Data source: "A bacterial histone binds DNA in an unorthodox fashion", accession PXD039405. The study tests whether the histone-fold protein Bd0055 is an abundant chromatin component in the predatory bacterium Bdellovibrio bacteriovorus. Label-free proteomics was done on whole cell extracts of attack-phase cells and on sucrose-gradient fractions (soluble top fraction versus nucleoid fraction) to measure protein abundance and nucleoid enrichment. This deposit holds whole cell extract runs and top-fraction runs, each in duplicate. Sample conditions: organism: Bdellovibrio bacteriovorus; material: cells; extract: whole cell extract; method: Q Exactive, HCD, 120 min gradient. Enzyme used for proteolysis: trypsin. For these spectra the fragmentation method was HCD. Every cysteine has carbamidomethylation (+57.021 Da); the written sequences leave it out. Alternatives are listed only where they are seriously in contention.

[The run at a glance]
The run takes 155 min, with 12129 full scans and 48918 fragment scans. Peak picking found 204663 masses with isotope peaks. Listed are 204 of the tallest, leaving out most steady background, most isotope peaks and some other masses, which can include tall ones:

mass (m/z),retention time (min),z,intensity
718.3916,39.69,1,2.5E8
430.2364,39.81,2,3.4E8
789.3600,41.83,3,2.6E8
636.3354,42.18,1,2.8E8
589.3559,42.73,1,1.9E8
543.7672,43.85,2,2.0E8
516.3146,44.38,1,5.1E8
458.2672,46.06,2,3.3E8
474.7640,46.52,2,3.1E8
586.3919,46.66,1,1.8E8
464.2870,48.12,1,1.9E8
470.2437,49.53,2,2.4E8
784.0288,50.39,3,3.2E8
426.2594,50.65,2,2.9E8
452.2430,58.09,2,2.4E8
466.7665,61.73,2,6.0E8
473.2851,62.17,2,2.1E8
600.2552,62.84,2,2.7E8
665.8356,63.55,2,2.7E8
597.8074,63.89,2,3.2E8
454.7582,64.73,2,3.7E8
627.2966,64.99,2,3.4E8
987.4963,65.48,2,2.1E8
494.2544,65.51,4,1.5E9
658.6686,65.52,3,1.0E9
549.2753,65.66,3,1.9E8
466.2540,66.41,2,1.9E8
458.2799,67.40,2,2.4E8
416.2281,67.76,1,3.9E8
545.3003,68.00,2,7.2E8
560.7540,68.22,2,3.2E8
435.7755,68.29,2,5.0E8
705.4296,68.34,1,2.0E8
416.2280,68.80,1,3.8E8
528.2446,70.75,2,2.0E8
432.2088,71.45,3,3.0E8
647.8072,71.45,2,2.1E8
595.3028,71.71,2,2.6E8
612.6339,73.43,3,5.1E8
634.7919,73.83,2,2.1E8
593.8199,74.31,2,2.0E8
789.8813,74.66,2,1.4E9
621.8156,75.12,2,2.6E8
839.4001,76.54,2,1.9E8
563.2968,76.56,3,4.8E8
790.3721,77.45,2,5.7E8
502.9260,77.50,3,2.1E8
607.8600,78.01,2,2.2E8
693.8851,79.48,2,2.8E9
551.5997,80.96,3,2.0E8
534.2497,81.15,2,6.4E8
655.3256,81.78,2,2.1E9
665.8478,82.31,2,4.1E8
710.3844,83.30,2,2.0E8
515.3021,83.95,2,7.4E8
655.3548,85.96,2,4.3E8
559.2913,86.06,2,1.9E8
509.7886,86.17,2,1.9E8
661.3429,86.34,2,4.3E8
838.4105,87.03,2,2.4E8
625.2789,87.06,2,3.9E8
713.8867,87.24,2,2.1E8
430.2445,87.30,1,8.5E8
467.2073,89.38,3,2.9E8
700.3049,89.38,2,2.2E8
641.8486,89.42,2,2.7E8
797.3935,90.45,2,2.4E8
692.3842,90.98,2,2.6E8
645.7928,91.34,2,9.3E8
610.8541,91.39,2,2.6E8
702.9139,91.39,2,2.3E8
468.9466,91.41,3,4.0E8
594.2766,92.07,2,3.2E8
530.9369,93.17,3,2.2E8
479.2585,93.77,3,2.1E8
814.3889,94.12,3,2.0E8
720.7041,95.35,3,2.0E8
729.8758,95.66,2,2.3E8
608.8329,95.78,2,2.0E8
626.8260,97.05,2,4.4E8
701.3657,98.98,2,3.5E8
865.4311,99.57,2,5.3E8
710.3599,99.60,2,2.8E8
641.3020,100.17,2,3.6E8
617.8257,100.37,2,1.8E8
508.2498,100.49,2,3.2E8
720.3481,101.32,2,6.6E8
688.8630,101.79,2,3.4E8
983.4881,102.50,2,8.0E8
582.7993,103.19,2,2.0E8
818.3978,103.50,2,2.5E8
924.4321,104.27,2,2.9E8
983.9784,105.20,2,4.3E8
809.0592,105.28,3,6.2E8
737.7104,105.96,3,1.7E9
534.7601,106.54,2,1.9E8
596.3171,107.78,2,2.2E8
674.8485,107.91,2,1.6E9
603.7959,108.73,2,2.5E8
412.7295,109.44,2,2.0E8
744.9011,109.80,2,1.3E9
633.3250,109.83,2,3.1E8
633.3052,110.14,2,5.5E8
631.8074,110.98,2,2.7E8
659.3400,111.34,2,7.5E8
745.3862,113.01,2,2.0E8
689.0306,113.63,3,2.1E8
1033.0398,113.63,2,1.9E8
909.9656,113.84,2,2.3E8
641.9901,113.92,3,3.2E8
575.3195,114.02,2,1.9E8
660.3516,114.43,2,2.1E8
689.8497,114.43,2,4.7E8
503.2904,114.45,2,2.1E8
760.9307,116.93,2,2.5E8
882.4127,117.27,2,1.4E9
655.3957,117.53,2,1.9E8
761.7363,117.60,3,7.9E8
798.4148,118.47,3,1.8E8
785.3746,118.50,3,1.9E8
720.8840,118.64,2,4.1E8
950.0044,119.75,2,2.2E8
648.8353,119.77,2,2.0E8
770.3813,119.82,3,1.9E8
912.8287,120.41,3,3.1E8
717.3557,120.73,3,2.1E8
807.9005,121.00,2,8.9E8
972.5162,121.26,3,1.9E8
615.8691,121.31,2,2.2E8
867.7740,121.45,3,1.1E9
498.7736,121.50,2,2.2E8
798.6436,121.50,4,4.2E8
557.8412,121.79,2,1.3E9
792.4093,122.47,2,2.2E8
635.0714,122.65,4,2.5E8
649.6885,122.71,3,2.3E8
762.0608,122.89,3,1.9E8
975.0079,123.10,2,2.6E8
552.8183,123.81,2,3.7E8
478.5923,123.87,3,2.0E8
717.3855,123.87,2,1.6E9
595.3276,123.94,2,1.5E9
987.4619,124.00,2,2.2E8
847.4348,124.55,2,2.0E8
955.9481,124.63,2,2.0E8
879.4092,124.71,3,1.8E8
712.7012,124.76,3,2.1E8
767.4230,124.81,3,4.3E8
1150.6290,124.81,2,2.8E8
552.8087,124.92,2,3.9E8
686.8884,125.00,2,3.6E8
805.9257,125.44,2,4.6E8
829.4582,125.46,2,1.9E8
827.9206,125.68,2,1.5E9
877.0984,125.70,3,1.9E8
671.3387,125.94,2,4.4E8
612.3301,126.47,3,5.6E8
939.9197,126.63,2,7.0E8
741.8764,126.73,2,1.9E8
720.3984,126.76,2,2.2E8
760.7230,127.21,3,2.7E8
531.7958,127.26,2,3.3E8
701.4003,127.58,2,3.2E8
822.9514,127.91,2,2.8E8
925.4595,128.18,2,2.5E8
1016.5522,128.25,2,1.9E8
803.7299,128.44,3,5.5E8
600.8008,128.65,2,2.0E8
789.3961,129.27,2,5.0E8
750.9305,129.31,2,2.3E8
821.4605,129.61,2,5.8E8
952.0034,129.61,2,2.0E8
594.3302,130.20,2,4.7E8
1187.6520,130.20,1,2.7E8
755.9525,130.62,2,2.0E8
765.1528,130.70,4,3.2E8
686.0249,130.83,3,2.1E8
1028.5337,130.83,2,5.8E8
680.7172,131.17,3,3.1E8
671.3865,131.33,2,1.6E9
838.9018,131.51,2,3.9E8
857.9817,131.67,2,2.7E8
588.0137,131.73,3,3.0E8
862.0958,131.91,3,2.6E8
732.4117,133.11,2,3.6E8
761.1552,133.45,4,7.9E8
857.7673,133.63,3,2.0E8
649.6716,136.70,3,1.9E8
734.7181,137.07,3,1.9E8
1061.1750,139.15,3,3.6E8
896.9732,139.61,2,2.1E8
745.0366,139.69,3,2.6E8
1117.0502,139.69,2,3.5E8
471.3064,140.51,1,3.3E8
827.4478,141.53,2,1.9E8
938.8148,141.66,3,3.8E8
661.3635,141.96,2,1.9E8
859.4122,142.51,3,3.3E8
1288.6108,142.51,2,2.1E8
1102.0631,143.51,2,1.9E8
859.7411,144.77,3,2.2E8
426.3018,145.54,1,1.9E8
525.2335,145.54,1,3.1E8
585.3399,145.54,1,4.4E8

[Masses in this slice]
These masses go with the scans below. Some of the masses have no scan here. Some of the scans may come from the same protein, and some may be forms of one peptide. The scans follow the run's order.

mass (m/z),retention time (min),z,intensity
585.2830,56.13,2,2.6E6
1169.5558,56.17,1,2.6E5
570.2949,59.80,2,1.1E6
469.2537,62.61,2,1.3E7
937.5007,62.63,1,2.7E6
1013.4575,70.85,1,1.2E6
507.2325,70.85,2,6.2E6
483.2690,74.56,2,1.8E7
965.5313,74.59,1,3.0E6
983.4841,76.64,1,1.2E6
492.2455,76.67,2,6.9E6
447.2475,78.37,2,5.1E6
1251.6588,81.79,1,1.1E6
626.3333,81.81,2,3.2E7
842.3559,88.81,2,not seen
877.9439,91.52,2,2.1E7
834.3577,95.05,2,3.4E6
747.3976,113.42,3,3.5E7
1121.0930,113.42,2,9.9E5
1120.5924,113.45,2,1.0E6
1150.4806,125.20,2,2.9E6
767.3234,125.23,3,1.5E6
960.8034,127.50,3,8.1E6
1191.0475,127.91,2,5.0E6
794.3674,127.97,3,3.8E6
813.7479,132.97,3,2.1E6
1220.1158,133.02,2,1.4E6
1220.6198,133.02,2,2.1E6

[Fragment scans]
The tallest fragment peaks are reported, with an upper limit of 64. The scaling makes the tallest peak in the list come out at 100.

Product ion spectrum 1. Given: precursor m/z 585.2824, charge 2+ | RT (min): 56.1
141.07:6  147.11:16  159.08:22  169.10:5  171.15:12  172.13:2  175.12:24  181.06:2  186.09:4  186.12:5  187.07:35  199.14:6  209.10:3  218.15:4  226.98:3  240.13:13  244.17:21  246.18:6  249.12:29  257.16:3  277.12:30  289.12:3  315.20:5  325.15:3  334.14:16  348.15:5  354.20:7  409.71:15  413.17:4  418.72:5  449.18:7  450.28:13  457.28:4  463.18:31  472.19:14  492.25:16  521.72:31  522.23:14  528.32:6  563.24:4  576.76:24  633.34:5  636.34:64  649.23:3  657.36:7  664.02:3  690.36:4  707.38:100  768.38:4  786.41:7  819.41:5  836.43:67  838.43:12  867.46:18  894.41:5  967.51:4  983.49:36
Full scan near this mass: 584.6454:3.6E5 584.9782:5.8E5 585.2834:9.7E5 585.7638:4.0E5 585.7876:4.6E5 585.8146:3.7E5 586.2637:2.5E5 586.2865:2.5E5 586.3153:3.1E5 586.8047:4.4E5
Peptide: GEFEAGEFKR
ID confidence: 0.99
From: Methyl-accepting chemotaxis protein (mcpA, Q6MJE7)
Peak identities: y(1) at 175.12; y(3) at 450.28; y(5) at 636.34; y(6) at 707.38; y(6)++ at 354.20; y(7) at 836.43; y(7)++ at 418.72; y(8) at 983.49; y(8)++ at 492.25; b(2) at 187.07; b(3) at 334.14; b(4) at 463.18; y(6)-NH3 at 690.36; y(7)-H2O++ at 409.71; a(2) at 159.08; int EF-CO at 249.12; int EF at 277.12; int FEA at 348.15

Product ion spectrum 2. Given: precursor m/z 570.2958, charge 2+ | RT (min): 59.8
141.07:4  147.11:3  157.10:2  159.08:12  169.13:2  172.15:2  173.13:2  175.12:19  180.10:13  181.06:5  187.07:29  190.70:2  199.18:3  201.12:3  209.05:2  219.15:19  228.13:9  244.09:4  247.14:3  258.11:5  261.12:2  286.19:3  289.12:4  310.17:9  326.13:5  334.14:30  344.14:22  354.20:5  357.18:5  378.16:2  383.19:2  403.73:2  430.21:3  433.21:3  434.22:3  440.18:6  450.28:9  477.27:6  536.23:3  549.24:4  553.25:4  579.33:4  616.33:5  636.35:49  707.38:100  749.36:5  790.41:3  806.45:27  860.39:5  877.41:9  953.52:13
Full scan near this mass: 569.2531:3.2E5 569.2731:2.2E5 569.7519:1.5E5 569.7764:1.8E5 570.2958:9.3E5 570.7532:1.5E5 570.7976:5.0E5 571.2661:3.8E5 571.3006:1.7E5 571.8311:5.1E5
Peptide: GEFVAGEFKR
ID confidence: 0.99
From: Methyl-accepting chemotaxis protein (mcpA, Q6MJE7)
Peak identities: y(1) at 175.12; y(3) at 450.28; y(5) at 636.35; y(6) at 707.38; y(6)++ at 354.20; y(7) at 806.45; y(7)++ at 403.73; y(8) at 953.52; y(8)++ at 477.27; b(2) at 187.07; b(3) at 334.14; b(4) at 433.21; y(2)-NH3 at 286.19; a(2) at 159.08; int FV-CO at 219.15; int VAG at 228.13; int FV at 247.14; int AGE at 258.11; int VAGE at 357.18

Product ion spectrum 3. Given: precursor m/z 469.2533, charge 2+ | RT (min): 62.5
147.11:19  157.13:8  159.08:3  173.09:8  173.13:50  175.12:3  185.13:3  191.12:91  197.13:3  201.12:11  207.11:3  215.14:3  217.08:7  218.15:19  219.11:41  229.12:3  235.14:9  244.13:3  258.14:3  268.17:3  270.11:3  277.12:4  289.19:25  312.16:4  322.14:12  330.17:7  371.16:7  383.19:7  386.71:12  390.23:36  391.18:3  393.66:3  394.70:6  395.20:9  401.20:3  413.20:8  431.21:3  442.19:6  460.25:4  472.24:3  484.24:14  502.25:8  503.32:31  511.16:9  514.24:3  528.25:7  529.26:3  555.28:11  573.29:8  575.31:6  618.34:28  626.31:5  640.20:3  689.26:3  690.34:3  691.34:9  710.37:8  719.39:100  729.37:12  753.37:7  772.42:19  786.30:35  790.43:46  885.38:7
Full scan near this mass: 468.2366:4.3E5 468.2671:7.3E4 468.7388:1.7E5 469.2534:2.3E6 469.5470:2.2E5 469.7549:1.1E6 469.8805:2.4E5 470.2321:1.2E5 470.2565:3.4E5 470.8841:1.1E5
Peptide: FATDITAAK
ID confidence: 0.99
From: Methyl-accepting chemotaxis protein (mcpA, Q6MJE7)
Peak identities: y(1) at 147.11; y(2) at 218.15; y(3) at 289.19; y(4) at 390.23; y(5) at 503.32; y(6) at 618.34; y(7) at 719.39; y(8) at 790.43; b(2) at 219.11; y(2)-NH3 at 201.12; y(8)-H2O at 772.42; y(8)-H2O++ at 386.71; a(2) at 191.12; int AT at 173.09; int IT-H2O at 197.13; int IT at 215.14; int TD at 217.08; int DI at 229.12; int TAA at 244.13; int TDI-H2O at 312.16; int TDI at 330.17; int ATDI at 401.20; int TDIT at 431.21

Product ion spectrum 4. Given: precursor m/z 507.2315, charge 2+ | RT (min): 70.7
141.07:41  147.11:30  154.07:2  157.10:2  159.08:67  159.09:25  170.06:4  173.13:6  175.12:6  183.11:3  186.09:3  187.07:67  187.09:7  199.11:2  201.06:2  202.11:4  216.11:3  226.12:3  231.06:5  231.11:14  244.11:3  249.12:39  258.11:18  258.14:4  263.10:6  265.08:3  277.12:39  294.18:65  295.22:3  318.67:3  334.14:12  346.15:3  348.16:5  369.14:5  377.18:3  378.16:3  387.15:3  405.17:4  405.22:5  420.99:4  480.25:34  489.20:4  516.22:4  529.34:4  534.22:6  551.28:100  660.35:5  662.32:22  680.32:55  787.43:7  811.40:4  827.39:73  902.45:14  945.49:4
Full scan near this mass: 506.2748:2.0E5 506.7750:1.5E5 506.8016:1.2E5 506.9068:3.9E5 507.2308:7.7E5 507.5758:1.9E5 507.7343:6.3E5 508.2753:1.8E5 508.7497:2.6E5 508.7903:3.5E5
Against scan 1, the neutral mass is about 156.10 Da lighter. The peaks in common include scan 1's b(2) and b(3). Shifted by that mass: that scan's y(3) to 294.18 (y(2) here), y(5) to 480.25 (y(4) here), y(6) to 551.28 (y(5) here), y(7) to 680.32 (y(6) here), y(8) to 827.39 (y(7) here).
Peptide: GEFEAGEFK
ID confidence: 0.99
From: Methyl-accepting chemotaxis protein (mcpA, Q6MJE7)
Peak identities: y(1) at 147.11; y(2) at 294.18; y(4) at 480.25; y(5) at 551.28; y(6) at 680.32; y(7) at 827.39; b(2) at 187.07; b(3) at 334.14; b(5) at 534.22; y(6)-H2O at 662.32; a(2) at 159.08; int EF-CO at 249.12; int EAG at 258.11; int EF at 277.12; int FEA at 348.16; int EAGE at 387.15

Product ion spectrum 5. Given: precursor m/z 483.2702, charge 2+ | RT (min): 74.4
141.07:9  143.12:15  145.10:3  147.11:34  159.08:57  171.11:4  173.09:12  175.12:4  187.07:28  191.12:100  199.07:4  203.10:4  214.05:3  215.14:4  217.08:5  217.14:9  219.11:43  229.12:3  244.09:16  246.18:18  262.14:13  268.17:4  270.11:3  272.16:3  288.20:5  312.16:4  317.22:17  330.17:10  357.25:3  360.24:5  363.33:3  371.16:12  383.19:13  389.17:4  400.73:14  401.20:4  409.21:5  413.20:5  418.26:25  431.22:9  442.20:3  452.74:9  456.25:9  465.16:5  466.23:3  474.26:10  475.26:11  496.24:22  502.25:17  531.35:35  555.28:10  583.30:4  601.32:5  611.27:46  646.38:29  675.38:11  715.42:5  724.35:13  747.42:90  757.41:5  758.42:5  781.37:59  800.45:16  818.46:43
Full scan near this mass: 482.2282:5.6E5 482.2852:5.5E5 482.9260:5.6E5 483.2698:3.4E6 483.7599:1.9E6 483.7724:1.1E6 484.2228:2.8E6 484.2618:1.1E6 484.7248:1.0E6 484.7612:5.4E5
Peptide: FATDITAVK
ID confidence: 0.99
From: Methyl-accepting chemotaxis protein (mcpA, Q6MJE7)
Peak identities: y(1) at 147.11; y(2) at 246.18; y(3) at 317.22; y(4) at 418.26; y(5) at 531.35; y(6) at 646.38; y(7) at 747.42; y(8) at 818.46; b(2) at 219.11; y(8)-H2O at 800.45; y(8)-H2O++ at 400.73; a(2) at 191.12; precursor-H2O++ at 474.26; int AV-CO at 143.12; int AT-CO at 145.10; int AV at 171.11; int AT at 173.09; int TD-H2O at 199.07; int IT at 215.14; int TD at 217.08; int DI at 229.12; int TAV at 272.16; int TDI-H2O at 312.16; int TDI at 330.17; int ATDI at 401.20; int TDIT at 431.22
Apparently also in the isolation window: DAGIDSFDK/2 at m/z 484.22, with b(2) at 187.07; b(3) at 244.09; y(2) at 262.14; y(3) at 409.21; y(4) at 496.24; y(5) at 611.27; y(6) at 724.35; y(7) at 781.37

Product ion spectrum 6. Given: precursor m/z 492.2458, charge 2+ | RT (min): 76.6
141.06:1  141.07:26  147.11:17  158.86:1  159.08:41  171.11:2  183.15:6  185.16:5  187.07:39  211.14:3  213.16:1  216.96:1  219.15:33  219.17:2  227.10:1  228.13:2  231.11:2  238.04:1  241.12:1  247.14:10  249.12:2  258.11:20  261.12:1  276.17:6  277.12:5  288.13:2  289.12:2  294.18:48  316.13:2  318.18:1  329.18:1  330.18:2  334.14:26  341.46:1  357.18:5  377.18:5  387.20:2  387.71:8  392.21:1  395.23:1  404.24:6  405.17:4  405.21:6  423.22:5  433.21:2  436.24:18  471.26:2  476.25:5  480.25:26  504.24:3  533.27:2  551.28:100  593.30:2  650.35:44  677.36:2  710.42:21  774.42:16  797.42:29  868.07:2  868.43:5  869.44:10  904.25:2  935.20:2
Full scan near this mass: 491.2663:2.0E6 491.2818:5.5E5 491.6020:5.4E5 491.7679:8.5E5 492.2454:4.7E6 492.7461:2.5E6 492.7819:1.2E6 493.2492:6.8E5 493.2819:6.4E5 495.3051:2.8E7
Against scan 2, the neutral mass is about 156.10 Da lighter. The peaks in common include that scan's b(2), b(3) and b(4). Moved by the same mass: scan 2's y(3) to 294.18 (y(2) here), y(5) to 480.25 (y(4) here), y(6) to 551.28 (y(5) here), y(7) to 650.35 (y(6) here), y(8) to 797.42 (y(7) here).
Peptide: GEFVAGEFK
ID confidence: 0.99
From: Methyl-accepting chemotaxis protein (mcpA, Q6MJE7)
Peak identities: y(1) at 147.11; y(2) at 294.18; y(3) at 423.22; y(4) at 480.25; y(5) at 551.28; y(6) at 650.35; y(7) at 797.42; b(2) at 187.07; b(3) at 334.14; b(4) at 433.21; b(5) at 504.24; y(2)-H2O at 276.17; y(3)-H2O at 405.21; y(5)-H2O at 533.27; b(3)-H2O at 316.13; a(2) at 159.08; a(5) at 476.25; int VA at 171.11; int FV-CO at 219.15; int VAG at 228.13; int FV at 247.14; int EF-CO at 249.12; int AGE at 258.11; int EF at 277.12; int FVA at 318.18; int VAGE at 357.18

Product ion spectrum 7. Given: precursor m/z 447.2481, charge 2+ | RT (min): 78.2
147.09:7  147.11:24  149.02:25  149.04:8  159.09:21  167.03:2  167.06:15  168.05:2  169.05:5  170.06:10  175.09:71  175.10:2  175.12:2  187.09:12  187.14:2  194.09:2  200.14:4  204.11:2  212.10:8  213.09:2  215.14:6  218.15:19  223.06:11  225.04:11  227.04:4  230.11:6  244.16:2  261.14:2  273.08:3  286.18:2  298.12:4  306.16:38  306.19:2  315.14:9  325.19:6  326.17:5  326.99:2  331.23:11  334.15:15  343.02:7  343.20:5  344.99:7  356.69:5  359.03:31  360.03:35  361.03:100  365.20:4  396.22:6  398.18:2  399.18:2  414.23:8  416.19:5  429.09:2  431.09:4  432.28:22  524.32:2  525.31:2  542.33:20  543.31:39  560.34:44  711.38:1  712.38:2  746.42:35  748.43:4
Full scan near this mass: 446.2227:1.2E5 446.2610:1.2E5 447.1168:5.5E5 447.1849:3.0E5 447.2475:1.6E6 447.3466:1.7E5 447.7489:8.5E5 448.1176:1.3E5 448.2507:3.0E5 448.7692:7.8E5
Peptide: FWQTLAK
ID confidence: 0.99
From: Methyl-accepting chemotaxis protein (mcpA, Q6MJE7)
Peak identities: y(1) at 147.11; y(2) at 218.15; y(3) at 331.23; y(4) at 432.28; y(5) at 560.34; y(6) at 746.42; b(2) at 334.15; y(2)-H2O at 200.14; y(5)-H2O at 542.33; y(5)-NH3 at 543.31; y(6)-NH3++ at 365.20; a(2) at 306.16; int TLA at 286.18; int QTL-H2O at 325.19; int QTL at 343.20; int WQT-H2O at 398.18; int QTLA at 414.23; int WQT at 416.19; imm. W at 159.09

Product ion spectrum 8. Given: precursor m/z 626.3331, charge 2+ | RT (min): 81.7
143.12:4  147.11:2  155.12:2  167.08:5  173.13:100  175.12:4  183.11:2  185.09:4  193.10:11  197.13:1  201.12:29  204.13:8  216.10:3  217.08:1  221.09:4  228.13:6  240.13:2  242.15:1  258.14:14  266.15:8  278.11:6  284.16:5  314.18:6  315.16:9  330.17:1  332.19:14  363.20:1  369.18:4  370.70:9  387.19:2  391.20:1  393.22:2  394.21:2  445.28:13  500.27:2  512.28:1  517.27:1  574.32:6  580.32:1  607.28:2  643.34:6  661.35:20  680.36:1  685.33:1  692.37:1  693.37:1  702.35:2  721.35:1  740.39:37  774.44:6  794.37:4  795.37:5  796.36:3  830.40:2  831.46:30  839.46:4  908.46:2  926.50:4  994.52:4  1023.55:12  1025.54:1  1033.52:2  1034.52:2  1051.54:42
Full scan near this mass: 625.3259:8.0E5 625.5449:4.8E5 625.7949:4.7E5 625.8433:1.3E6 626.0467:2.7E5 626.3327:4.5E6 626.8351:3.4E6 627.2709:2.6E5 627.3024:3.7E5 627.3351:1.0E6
Peptide: TVGYGLSEIQGK
ID confidence: 0.99
From: Methyl-accepting chemotaxis protein (mcpA, Q6MJE7)
Peak identities: y(1) at 147.11; y(2) at 204.13; y(3) at 332.19; y(4) at 445.28; y(5) at 574.32; y(6) at 661.35; y(7) at 774.44; y(8) at 831.46; y(9) at 994.52; y(10) at 1051.54; b(2) at 201.12; b(3) at 258.14; y(3)-H2O at 314.18; y(3)-NH3 at 315.16; y(6)-H2O at 643.34; y(10)-NH3 at 1034.52; y(10)-H2O++ at 517.27; b(2)-H2O at 183.11; b(3)-H2O at 240.13; a(2) at 173.13; int GY-CO at 193.10; int SE at 217.08; int GY at 221.09; int IQ at 242.15; int GYG at 278.11; int LSE at 330.17; int GLSE at 387.19; int GYGL at 391.20

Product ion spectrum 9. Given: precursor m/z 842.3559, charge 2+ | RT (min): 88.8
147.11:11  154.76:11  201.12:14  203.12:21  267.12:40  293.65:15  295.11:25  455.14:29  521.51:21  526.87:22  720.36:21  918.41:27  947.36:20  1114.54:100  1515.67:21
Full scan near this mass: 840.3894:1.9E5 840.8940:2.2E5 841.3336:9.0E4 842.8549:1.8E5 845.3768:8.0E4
Peptide: M[+15.9949]FCDPVYASSAEYK
ID confidence: 0.90
From: Methyl-accepting chemotaxis protein (mcpA, Q6MJE7)
Peak identities: y(1) at 147.11; y(8) at 918.41; y(10) at 1114.54; b(2) at 295.11; b(3) at 455.14; a(2) at 267.12

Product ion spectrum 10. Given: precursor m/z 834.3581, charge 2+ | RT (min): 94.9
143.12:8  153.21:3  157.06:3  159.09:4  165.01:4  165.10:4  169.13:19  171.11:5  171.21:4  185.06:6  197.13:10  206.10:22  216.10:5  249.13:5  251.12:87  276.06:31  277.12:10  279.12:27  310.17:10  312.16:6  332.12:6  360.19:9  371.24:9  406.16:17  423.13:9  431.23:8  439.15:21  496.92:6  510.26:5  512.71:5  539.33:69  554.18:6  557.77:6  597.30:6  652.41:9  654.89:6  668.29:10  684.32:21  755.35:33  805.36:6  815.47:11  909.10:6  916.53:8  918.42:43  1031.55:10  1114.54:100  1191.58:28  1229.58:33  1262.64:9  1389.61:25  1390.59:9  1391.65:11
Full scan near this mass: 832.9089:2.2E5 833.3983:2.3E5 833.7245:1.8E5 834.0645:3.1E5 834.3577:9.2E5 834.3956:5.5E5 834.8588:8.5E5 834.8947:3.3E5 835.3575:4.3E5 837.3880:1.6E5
Compared with scan 9, this peptide measures about 16.00 Da lighter. The peaks in common include scan 9's y(8) and y(10). Moved by the same mass: that scan's b(2) to 279.12, b(3) to 439.15.
Peptide: MFCDPVYASSAEYK
ID confidence: 0.99
From: Methyl-accepting chemotaxis protein (mcpA, Q6MJE7)
Peak identities: y(2) at 310.17; y(4) at 510.26; y(5) at 597.30; y(6) at 684.32; y(7) at 755.35; y(8) at 918.42; y(10) at 1114.54; y(10)++ at 557.77; y(11) at 1229.58; y(12) at 1389.61; b(2) at 279.12; b(3) at 439.15; b(4) at 554.18; a(2) at 251.12; int PV-CO at 169.13; int PV at 197.13; int CD at 276.06; int DPV at 312.16; int PVY at 360.19; int FCD at 423.13; int PVYA at 431.23

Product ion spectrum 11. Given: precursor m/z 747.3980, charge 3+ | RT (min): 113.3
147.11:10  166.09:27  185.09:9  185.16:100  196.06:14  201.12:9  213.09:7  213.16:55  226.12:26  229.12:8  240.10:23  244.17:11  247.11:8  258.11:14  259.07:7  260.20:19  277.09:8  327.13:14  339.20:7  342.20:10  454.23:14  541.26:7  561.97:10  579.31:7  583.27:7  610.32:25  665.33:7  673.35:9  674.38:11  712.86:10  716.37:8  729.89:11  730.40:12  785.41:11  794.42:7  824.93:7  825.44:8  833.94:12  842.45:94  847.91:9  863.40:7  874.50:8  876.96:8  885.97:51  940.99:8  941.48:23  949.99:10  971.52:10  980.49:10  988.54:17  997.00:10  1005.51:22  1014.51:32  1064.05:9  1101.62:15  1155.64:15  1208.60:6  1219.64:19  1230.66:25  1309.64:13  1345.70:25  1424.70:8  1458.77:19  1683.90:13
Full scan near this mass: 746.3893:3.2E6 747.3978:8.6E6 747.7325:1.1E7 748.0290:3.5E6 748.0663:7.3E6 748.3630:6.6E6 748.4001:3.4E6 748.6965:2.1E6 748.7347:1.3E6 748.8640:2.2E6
Peptide: IVEQSPQLDELNSLREEIK
ID confidence: 0.99
From: Methyl-accepting chemotaxis protein (mcpA, Q6MJE7)
Peak identities: y(1) at 147.11; y(2) at 260.20; y(5) at 674.38; y(7) at 874.50; y(8) at 988.54; y(9) at 1101.62; y(10) at 1230.66; y(11) at 1345.70; y(11)++ at 673.35; y(12) at 1458.77; y(12)++ at 729.89; y(14) at 1683.90; y(14)++ at 842.45; y(15)++ at 885.97; y(16)++ at 949.99; y(17)++ at 1014.51; y(18)++ at 1064.05; b(2) at 213.16; b(3) at 342.20; y(8)-NH3 at 971.52; y(13)-NH3++ at 785.41; y(14)-NH3++ at 833.94; y(15)-H2O++ at 876.96; y(16)-H2O++ at 940.99; y(16)-NH3++ at 941.48; y(17)-H2O++ at 1005.51; a(2) at 185.16; int SP at 185.09; int SL at 201.12; int PQ at 226.12; int VE at 229.12; int EQ-H2O at 240.10; int EQ at 258.11; int PQL at 339.20; int PQLD at 454.23; int PQLDE at 583.27; y(12)++ iso1 at 730.40

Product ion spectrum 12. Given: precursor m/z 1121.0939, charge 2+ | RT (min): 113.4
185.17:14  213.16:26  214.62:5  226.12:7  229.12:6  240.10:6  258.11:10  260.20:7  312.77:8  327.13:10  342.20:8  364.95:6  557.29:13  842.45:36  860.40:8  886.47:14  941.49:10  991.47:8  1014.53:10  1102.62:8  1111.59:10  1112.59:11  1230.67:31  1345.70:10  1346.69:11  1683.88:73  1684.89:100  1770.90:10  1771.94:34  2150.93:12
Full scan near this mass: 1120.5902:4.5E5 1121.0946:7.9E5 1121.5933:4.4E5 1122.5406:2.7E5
Peptide: IVEQSPQLDELNSLREEIK picked at isotope +1
ID confidence: 0.90
From: Methyl-accepting chemotaxis protein (mcpA, Q6MJE7)
Peak identities: y(2) at 260.20; y(10) at 1230.67; y(11) at 1345.70; y(14) at 1683.88; y(14)++ at 842.45; y(15) at 1770.90; y(17)++ at 1014.53; b(2) at 213.16; b(3) at 342.20; b(5) at 557.29; y(16)-NH3++ at 941.49; a(2) at 185.17; precursor-H2O++ at 1111.59; int PQ at 226.12; int VE at 229.12; int EQ-H2O at 240.10; int EQ at 258.11; y(14) iso1 at 1684.89

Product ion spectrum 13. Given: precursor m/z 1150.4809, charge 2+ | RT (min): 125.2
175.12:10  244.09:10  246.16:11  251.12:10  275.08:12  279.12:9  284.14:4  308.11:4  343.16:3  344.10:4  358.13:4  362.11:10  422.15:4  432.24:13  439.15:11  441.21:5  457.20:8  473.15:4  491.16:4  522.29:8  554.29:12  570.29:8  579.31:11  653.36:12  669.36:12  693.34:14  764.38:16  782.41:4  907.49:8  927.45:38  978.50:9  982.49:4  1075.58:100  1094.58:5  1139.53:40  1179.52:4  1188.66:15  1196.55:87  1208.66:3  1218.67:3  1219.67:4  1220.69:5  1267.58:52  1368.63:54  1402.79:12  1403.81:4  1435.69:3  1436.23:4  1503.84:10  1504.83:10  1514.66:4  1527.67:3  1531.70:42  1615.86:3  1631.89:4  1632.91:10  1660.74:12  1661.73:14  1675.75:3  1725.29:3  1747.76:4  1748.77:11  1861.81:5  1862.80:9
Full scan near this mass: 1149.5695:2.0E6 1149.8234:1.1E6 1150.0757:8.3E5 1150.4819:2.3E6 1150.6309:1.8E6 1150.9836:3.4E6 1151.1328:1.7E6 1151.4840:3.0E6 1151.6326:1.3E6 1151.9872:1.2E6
Peptide: MFCNSEYTAGPDYANFWAR
ID confidence: 0.99
From: Methyl-accepting chemotaxis protein (mcpA, Q6MJE7)
Peak identities: y(1) at 175.12; y(2) at 246.16; y(3) at 432.24; y(4) at 579.31; y(5) at 693.34; y(6) at 764.38; y(7) at 927.45; y(9) at 1139.53; y(10) at 1196.55; y(11) at 1267.58; y(12) at 1368.63; y(13) at 1531.70; y(14) at 1660.74; y(15) at 1747.76; y(16) at 1861.81; b(2) at 279.12; b(3) at 439.15; y(10)-NH3 at 1179.52; y(13)-NH3 at 1514.66; a(2) at 251.12; int CN at 275.08; int FC at 308.11; int CNS-H2O at 344.10; int CNS at 362.11; int FCN at 422.15; y(14) iso1 at 1661.73
Apparently also in the isolation window: LVNENVQTTLIPAGGSAIVEFK/2 at m/z 1150.63, with y(4) at 522.29; b(5) at 570.29; b(6) at 669.36; y(9) at 907.49; y(11) at 1075.58; y(12) at 1188.66; y(14) at 1402.79; y(15) at 1503.84; y(16) at 1631.89

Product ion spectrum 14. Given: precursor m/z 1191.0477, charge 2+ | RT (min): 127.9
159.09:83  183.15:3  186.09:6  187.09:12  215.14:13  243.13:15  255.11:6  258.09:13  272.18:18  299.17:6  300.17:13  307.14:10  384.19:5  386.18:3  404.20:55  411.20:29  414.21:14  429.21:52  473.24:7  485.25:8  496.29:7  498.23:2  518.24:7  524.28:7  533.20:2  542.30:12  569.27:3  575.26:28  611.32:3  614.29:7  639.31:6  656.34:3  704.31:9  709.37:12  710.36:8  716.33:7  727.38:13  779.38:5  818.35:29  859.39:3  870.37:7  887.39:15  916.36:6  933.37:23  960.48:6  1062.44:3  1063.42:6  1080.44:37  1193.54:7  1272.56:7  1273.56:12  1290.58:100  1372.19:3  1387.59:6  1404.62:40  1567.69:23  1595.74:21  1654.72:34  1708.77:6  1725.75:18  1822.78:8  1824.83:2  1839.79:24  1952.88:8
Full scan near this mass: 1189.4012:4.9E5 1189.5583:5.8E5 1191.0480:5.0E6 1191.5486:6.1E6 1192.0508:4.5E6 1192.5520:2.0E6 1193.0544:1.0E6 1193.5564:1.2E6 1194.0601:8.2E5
Peptide: EIWINASYNPIFDNEGNPCK
ID confidence: 0.99
From: Methyl-accepting chemotaxis protein (mcpA, Q6MJE7)
Peak identities: y(2) at 307.14; y(3) at 404.20; y(4) at 518.24; y(5) at 575.26; y(6) at 704.31; y(7) at 818.35; y(8) at 933.37; y(9) at 1080.44; y(10) at 1193.54; y(11) at 1290.58; y(12) at 1404.62; y(13) at 1567.69; y(14) at 1654.72; y(15) at 1725.75; y(16) at 1839.79; y(17) at 1952.88; b(2) at 243.13; b(3) at 429.21; b(4) at 542.30; b(5) at 656.34; b(6) at 727.38; y(3)-H2O at 386.18; y(9)-H2O at 1062.44; y(9)-NH3 at 1063.42; y(11)-H2O at 1272.56; y(11)-NH3 at 1273.56; y(12)-NH3 at 1387.59; y(16)-NH3 at 1822.78; b(3)-H2O at 411.20; b(4)-H2O at 524.28; b(5)-NH3 at 639.31; b(6)-H2O at 709.37; a(2) at 215.14; int NA at 186.09; int PC at 258.09; int IW-CO at 272.18; int INA at 299.17; int IW at 300.17; int WIN at 414.21; int WINA at 485.25; int PIFDNE at 716.33; imm. W at 159.09

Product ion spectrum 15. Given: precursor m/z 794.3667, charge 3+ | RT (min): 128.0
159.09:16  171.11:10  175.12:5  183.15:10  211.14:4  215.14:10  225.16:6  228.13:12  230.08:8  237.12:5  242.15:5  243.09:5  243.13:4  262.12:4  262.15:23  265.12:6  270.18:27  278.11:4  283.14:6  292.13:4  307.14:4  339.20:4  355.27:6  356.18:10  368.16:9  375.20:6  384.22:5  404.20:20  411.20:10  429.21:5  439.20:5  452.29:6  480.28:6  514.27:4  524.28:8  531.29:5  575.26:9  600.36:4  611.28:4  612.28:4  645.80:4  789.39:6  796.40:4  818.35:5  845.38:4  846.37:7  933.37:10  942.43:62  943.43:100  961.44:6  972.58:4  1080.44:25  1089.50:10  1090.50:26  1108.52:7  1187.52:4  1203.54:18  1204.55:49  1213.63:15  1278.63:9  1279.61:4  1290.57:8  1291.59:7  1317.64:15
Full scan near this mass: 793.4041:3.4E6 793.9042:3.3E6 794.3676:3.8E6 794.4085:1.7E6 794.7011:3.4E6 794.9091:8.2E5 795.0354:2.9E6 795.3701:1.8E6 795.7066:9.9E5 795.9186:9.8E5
The same neutral mass as scan 14, in a different charge state and at about the same time. The peaks in common include that scan's b(3), y(2), y(3), y(5), y(7), y(8), y(9) and y(11).
Peptide: EIWINASYNPIFDNEGNPCK
ID confidence: 0.90
From: Methyl-accepting chemotaxis protein (mcpA, Q6MJE7)
Peak identities: y(2) at 307.14; y(3) at 404.20; y(5) at 575.26; y(7) at 818.35; y(8) at 933.37; y(9) at 1080.44; y(11) at 1290.57; y(11)++ at 645.80; b(2) at 243.13; b(3) at 429.21; b(3)-H2O at 411.20; b(4)-H2O at 524.28; b(7)-H2O at 796.40; a(2) at 215.14; imm. W at 159.09

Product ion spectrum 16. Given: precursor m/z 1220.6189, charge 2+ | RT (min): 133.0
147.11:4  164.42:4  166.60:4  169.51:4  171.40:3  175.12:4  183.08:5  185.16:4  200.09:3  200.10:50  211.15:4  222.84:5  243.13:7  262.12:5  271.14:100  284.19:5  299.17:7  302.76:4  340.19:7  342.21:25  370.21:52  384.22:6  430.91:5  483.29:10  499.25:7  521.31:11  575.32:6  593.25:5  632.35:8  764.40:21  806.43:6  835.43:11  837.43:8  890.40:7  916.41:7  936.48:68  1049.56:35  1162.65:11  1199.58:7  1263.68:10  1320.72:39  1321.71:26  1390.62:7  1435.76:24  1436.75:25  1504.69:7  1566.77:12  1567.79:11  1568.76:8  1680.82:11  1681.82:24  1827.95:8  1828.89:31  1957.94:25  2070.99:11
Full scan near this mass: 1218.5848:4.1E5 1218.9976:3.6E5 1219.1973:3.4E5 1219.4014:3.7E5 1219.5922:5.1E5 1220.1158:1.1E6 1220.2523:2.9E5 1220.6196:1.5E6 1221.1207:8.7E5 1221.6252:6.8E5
Peptide: AQAVIEFN[+0.9840]MDGTIITANENFLK
ID confidence: 0.70
Competing matches: AQAVIEFNMDGTIITANENFLK picked at isotope +1 (0.15)
Either deamidation, or the instrument picked a heavier isotope.
From: Methyl-accepting chemotaxis protein (mcpA, Q6MJE7)
Peak identities, taking the likeliest candidate: y(1) at 147.11; y(4) at 521.31; y(6) at 764.40; y(7) at 835.43; y(8) at 936.48; y(9) at 1049.56; y(10) at 1162.65; y(11) at 1263.68; y(11)++ at 632.35; y(12) at 1320.72; y(13) at 1435.76; y(14) at 1566.77; y(15) at 1681.82; y(16) at 1828.89; y(17) at 1957.94; y(18) at 2070.99; b(2) at 200.10; b(3) at 271.14; b(4) at 370.21; b(5) at 483.29; b(2)-NH3 at 183.08; a(4) at 342.21; int IE at 243.13; int NF at 262.12; int AVI at 284.19; int QAV at 299.17

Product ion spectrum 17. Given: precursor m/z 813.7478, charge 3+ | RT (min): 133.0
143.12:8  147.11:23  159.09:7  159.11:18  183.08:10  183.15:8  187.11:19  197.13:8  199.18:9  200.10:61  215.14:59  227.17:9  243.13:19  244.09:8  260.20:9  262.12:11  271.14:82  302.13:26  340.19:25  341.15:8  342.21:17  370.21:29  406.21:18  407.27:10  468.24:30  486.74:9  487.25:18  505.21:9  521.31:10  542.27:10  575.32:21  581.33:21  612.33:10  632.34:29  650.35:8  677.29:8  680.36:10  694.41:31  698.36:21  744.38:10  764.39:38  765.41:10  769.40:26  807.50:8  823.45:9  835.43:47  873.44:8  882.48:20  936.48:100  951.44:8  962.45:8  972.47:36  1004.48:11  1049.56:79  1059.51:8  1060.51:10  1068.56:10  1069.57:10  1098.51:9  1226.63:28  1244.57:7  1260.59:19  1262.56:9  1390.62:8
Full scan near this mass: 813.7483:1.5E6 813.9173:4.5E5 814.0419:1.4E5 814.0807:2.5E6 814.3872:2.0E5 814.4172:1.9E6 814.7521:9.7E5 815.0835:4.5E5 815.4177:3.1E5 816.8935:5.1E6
Peptide: AQAVIEFNMDGTIITANENFLK
ID confidence: 0.99
From: Methyl-accepting chemotaxis protein (mcpA, Q6MJE7)
Peak identities: y(1) at 147.11; y(2) at 260.20; y(3) at 407.27; y(4) at 521.31; y(5) at 650.35; y(6) at 764.39; y(7) at 835.43; y(8) at 936.48; y(9) at 1049.56; y(11)++ at 632.34; b(2) at 200.10; b(3) at 271.14; b(4) at 370.21; b(6) at 612.33; b(8) at 873.44; b(9) at 1004.48; b(2)-NH3 at 183.08; a(4) at 342.21; int TI-H2O at 197.13; int II-CO at 199.18; int TI at 215.14; int II at 227.17; int IE at 243.13; int NE at 244.09; int FN at 262.12; int NENF at 505.21

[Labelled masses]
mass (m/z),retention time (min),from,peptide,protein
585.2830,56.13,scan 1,GEFEAGEFKR,mcpA
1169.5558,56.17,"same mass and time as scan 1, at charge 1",GEFEAGEFKR,mcpA
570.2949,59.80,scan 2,GEFVAGEFKR,mcpA
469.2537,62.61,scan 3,FATDITAAK,mcpA
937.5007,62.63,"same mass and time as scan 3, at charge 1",FATDITAAK,mcpA
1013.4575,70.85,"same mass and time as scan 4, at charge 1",GEFEAGEFK,mcpA
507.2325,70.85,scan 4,GEFEAGEFK,mcpA
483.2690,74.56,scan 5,FATDITAVK,mcpA
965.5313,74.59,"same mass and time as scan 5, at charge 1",FATDITAVK,mcpA
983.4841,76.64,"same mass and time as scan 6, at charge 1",GEFVAGEFK,mcpA
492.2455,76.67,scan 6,GEFVAGEFK,mcpA
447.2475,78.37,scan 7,FWQTLAK,mcpA
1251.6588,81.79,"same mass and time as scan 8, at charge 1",TVGYGLSEIQGK,mcpA
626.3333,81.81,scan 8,TVGYGLSEIQGK,mcpA
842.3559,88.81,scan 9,M[+15.9949]FCDPVYASSAEYK,mcpA
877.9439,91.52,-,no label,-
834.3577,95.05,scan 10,MFCDPVYASSAEYK,mcpA
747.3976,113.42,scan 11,IVEQSPQLDELNSLREEIK,mcpA
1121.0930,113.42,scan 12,IVEQSPQLDELNSLREEIK picked at isotope +1,mcpA
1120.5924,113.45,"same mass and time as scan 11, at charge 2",IVEQSPQLDELNSLREEIK,mcpA
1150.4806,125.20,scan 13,MFCNSEYTAGPDYANFWAR,mcpA
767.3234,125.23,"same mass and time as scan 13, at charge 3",MFCNSEYTAGPDYANFWAR,mcpA
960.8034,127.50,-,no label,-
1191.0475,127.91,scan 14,EIWINASYNPIFDNEGNPCK,mcpA
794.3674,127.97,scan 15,EIWINASYNPIFDNEGNPCK,mcpA
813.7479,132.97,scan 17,AQAVIEFNMDGTIITANENFLK,mcpA
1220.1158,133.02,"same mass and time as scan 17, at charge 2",AQAVIEFNMDGTIITANENFLK,mcpA
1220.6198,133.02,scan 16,AQAVIEFN[+0.9840]MDGTIITANENFLK (uncertain),mcpA

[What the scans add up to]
- Scans 1, 2, 3, 4, 5, 6, 7, 8, 9, 10, 11, 12, 13, 14, 15, 16 and 17: 13 peptides of Methyl-accepting chemotaxis protein (mcpA, Q6MJE7). These scans cover residues 31-49, 106-122, 129-148, 152-160, 213-226, 235-244, 274-282, 298-331 and 335-353 of its 716 residues.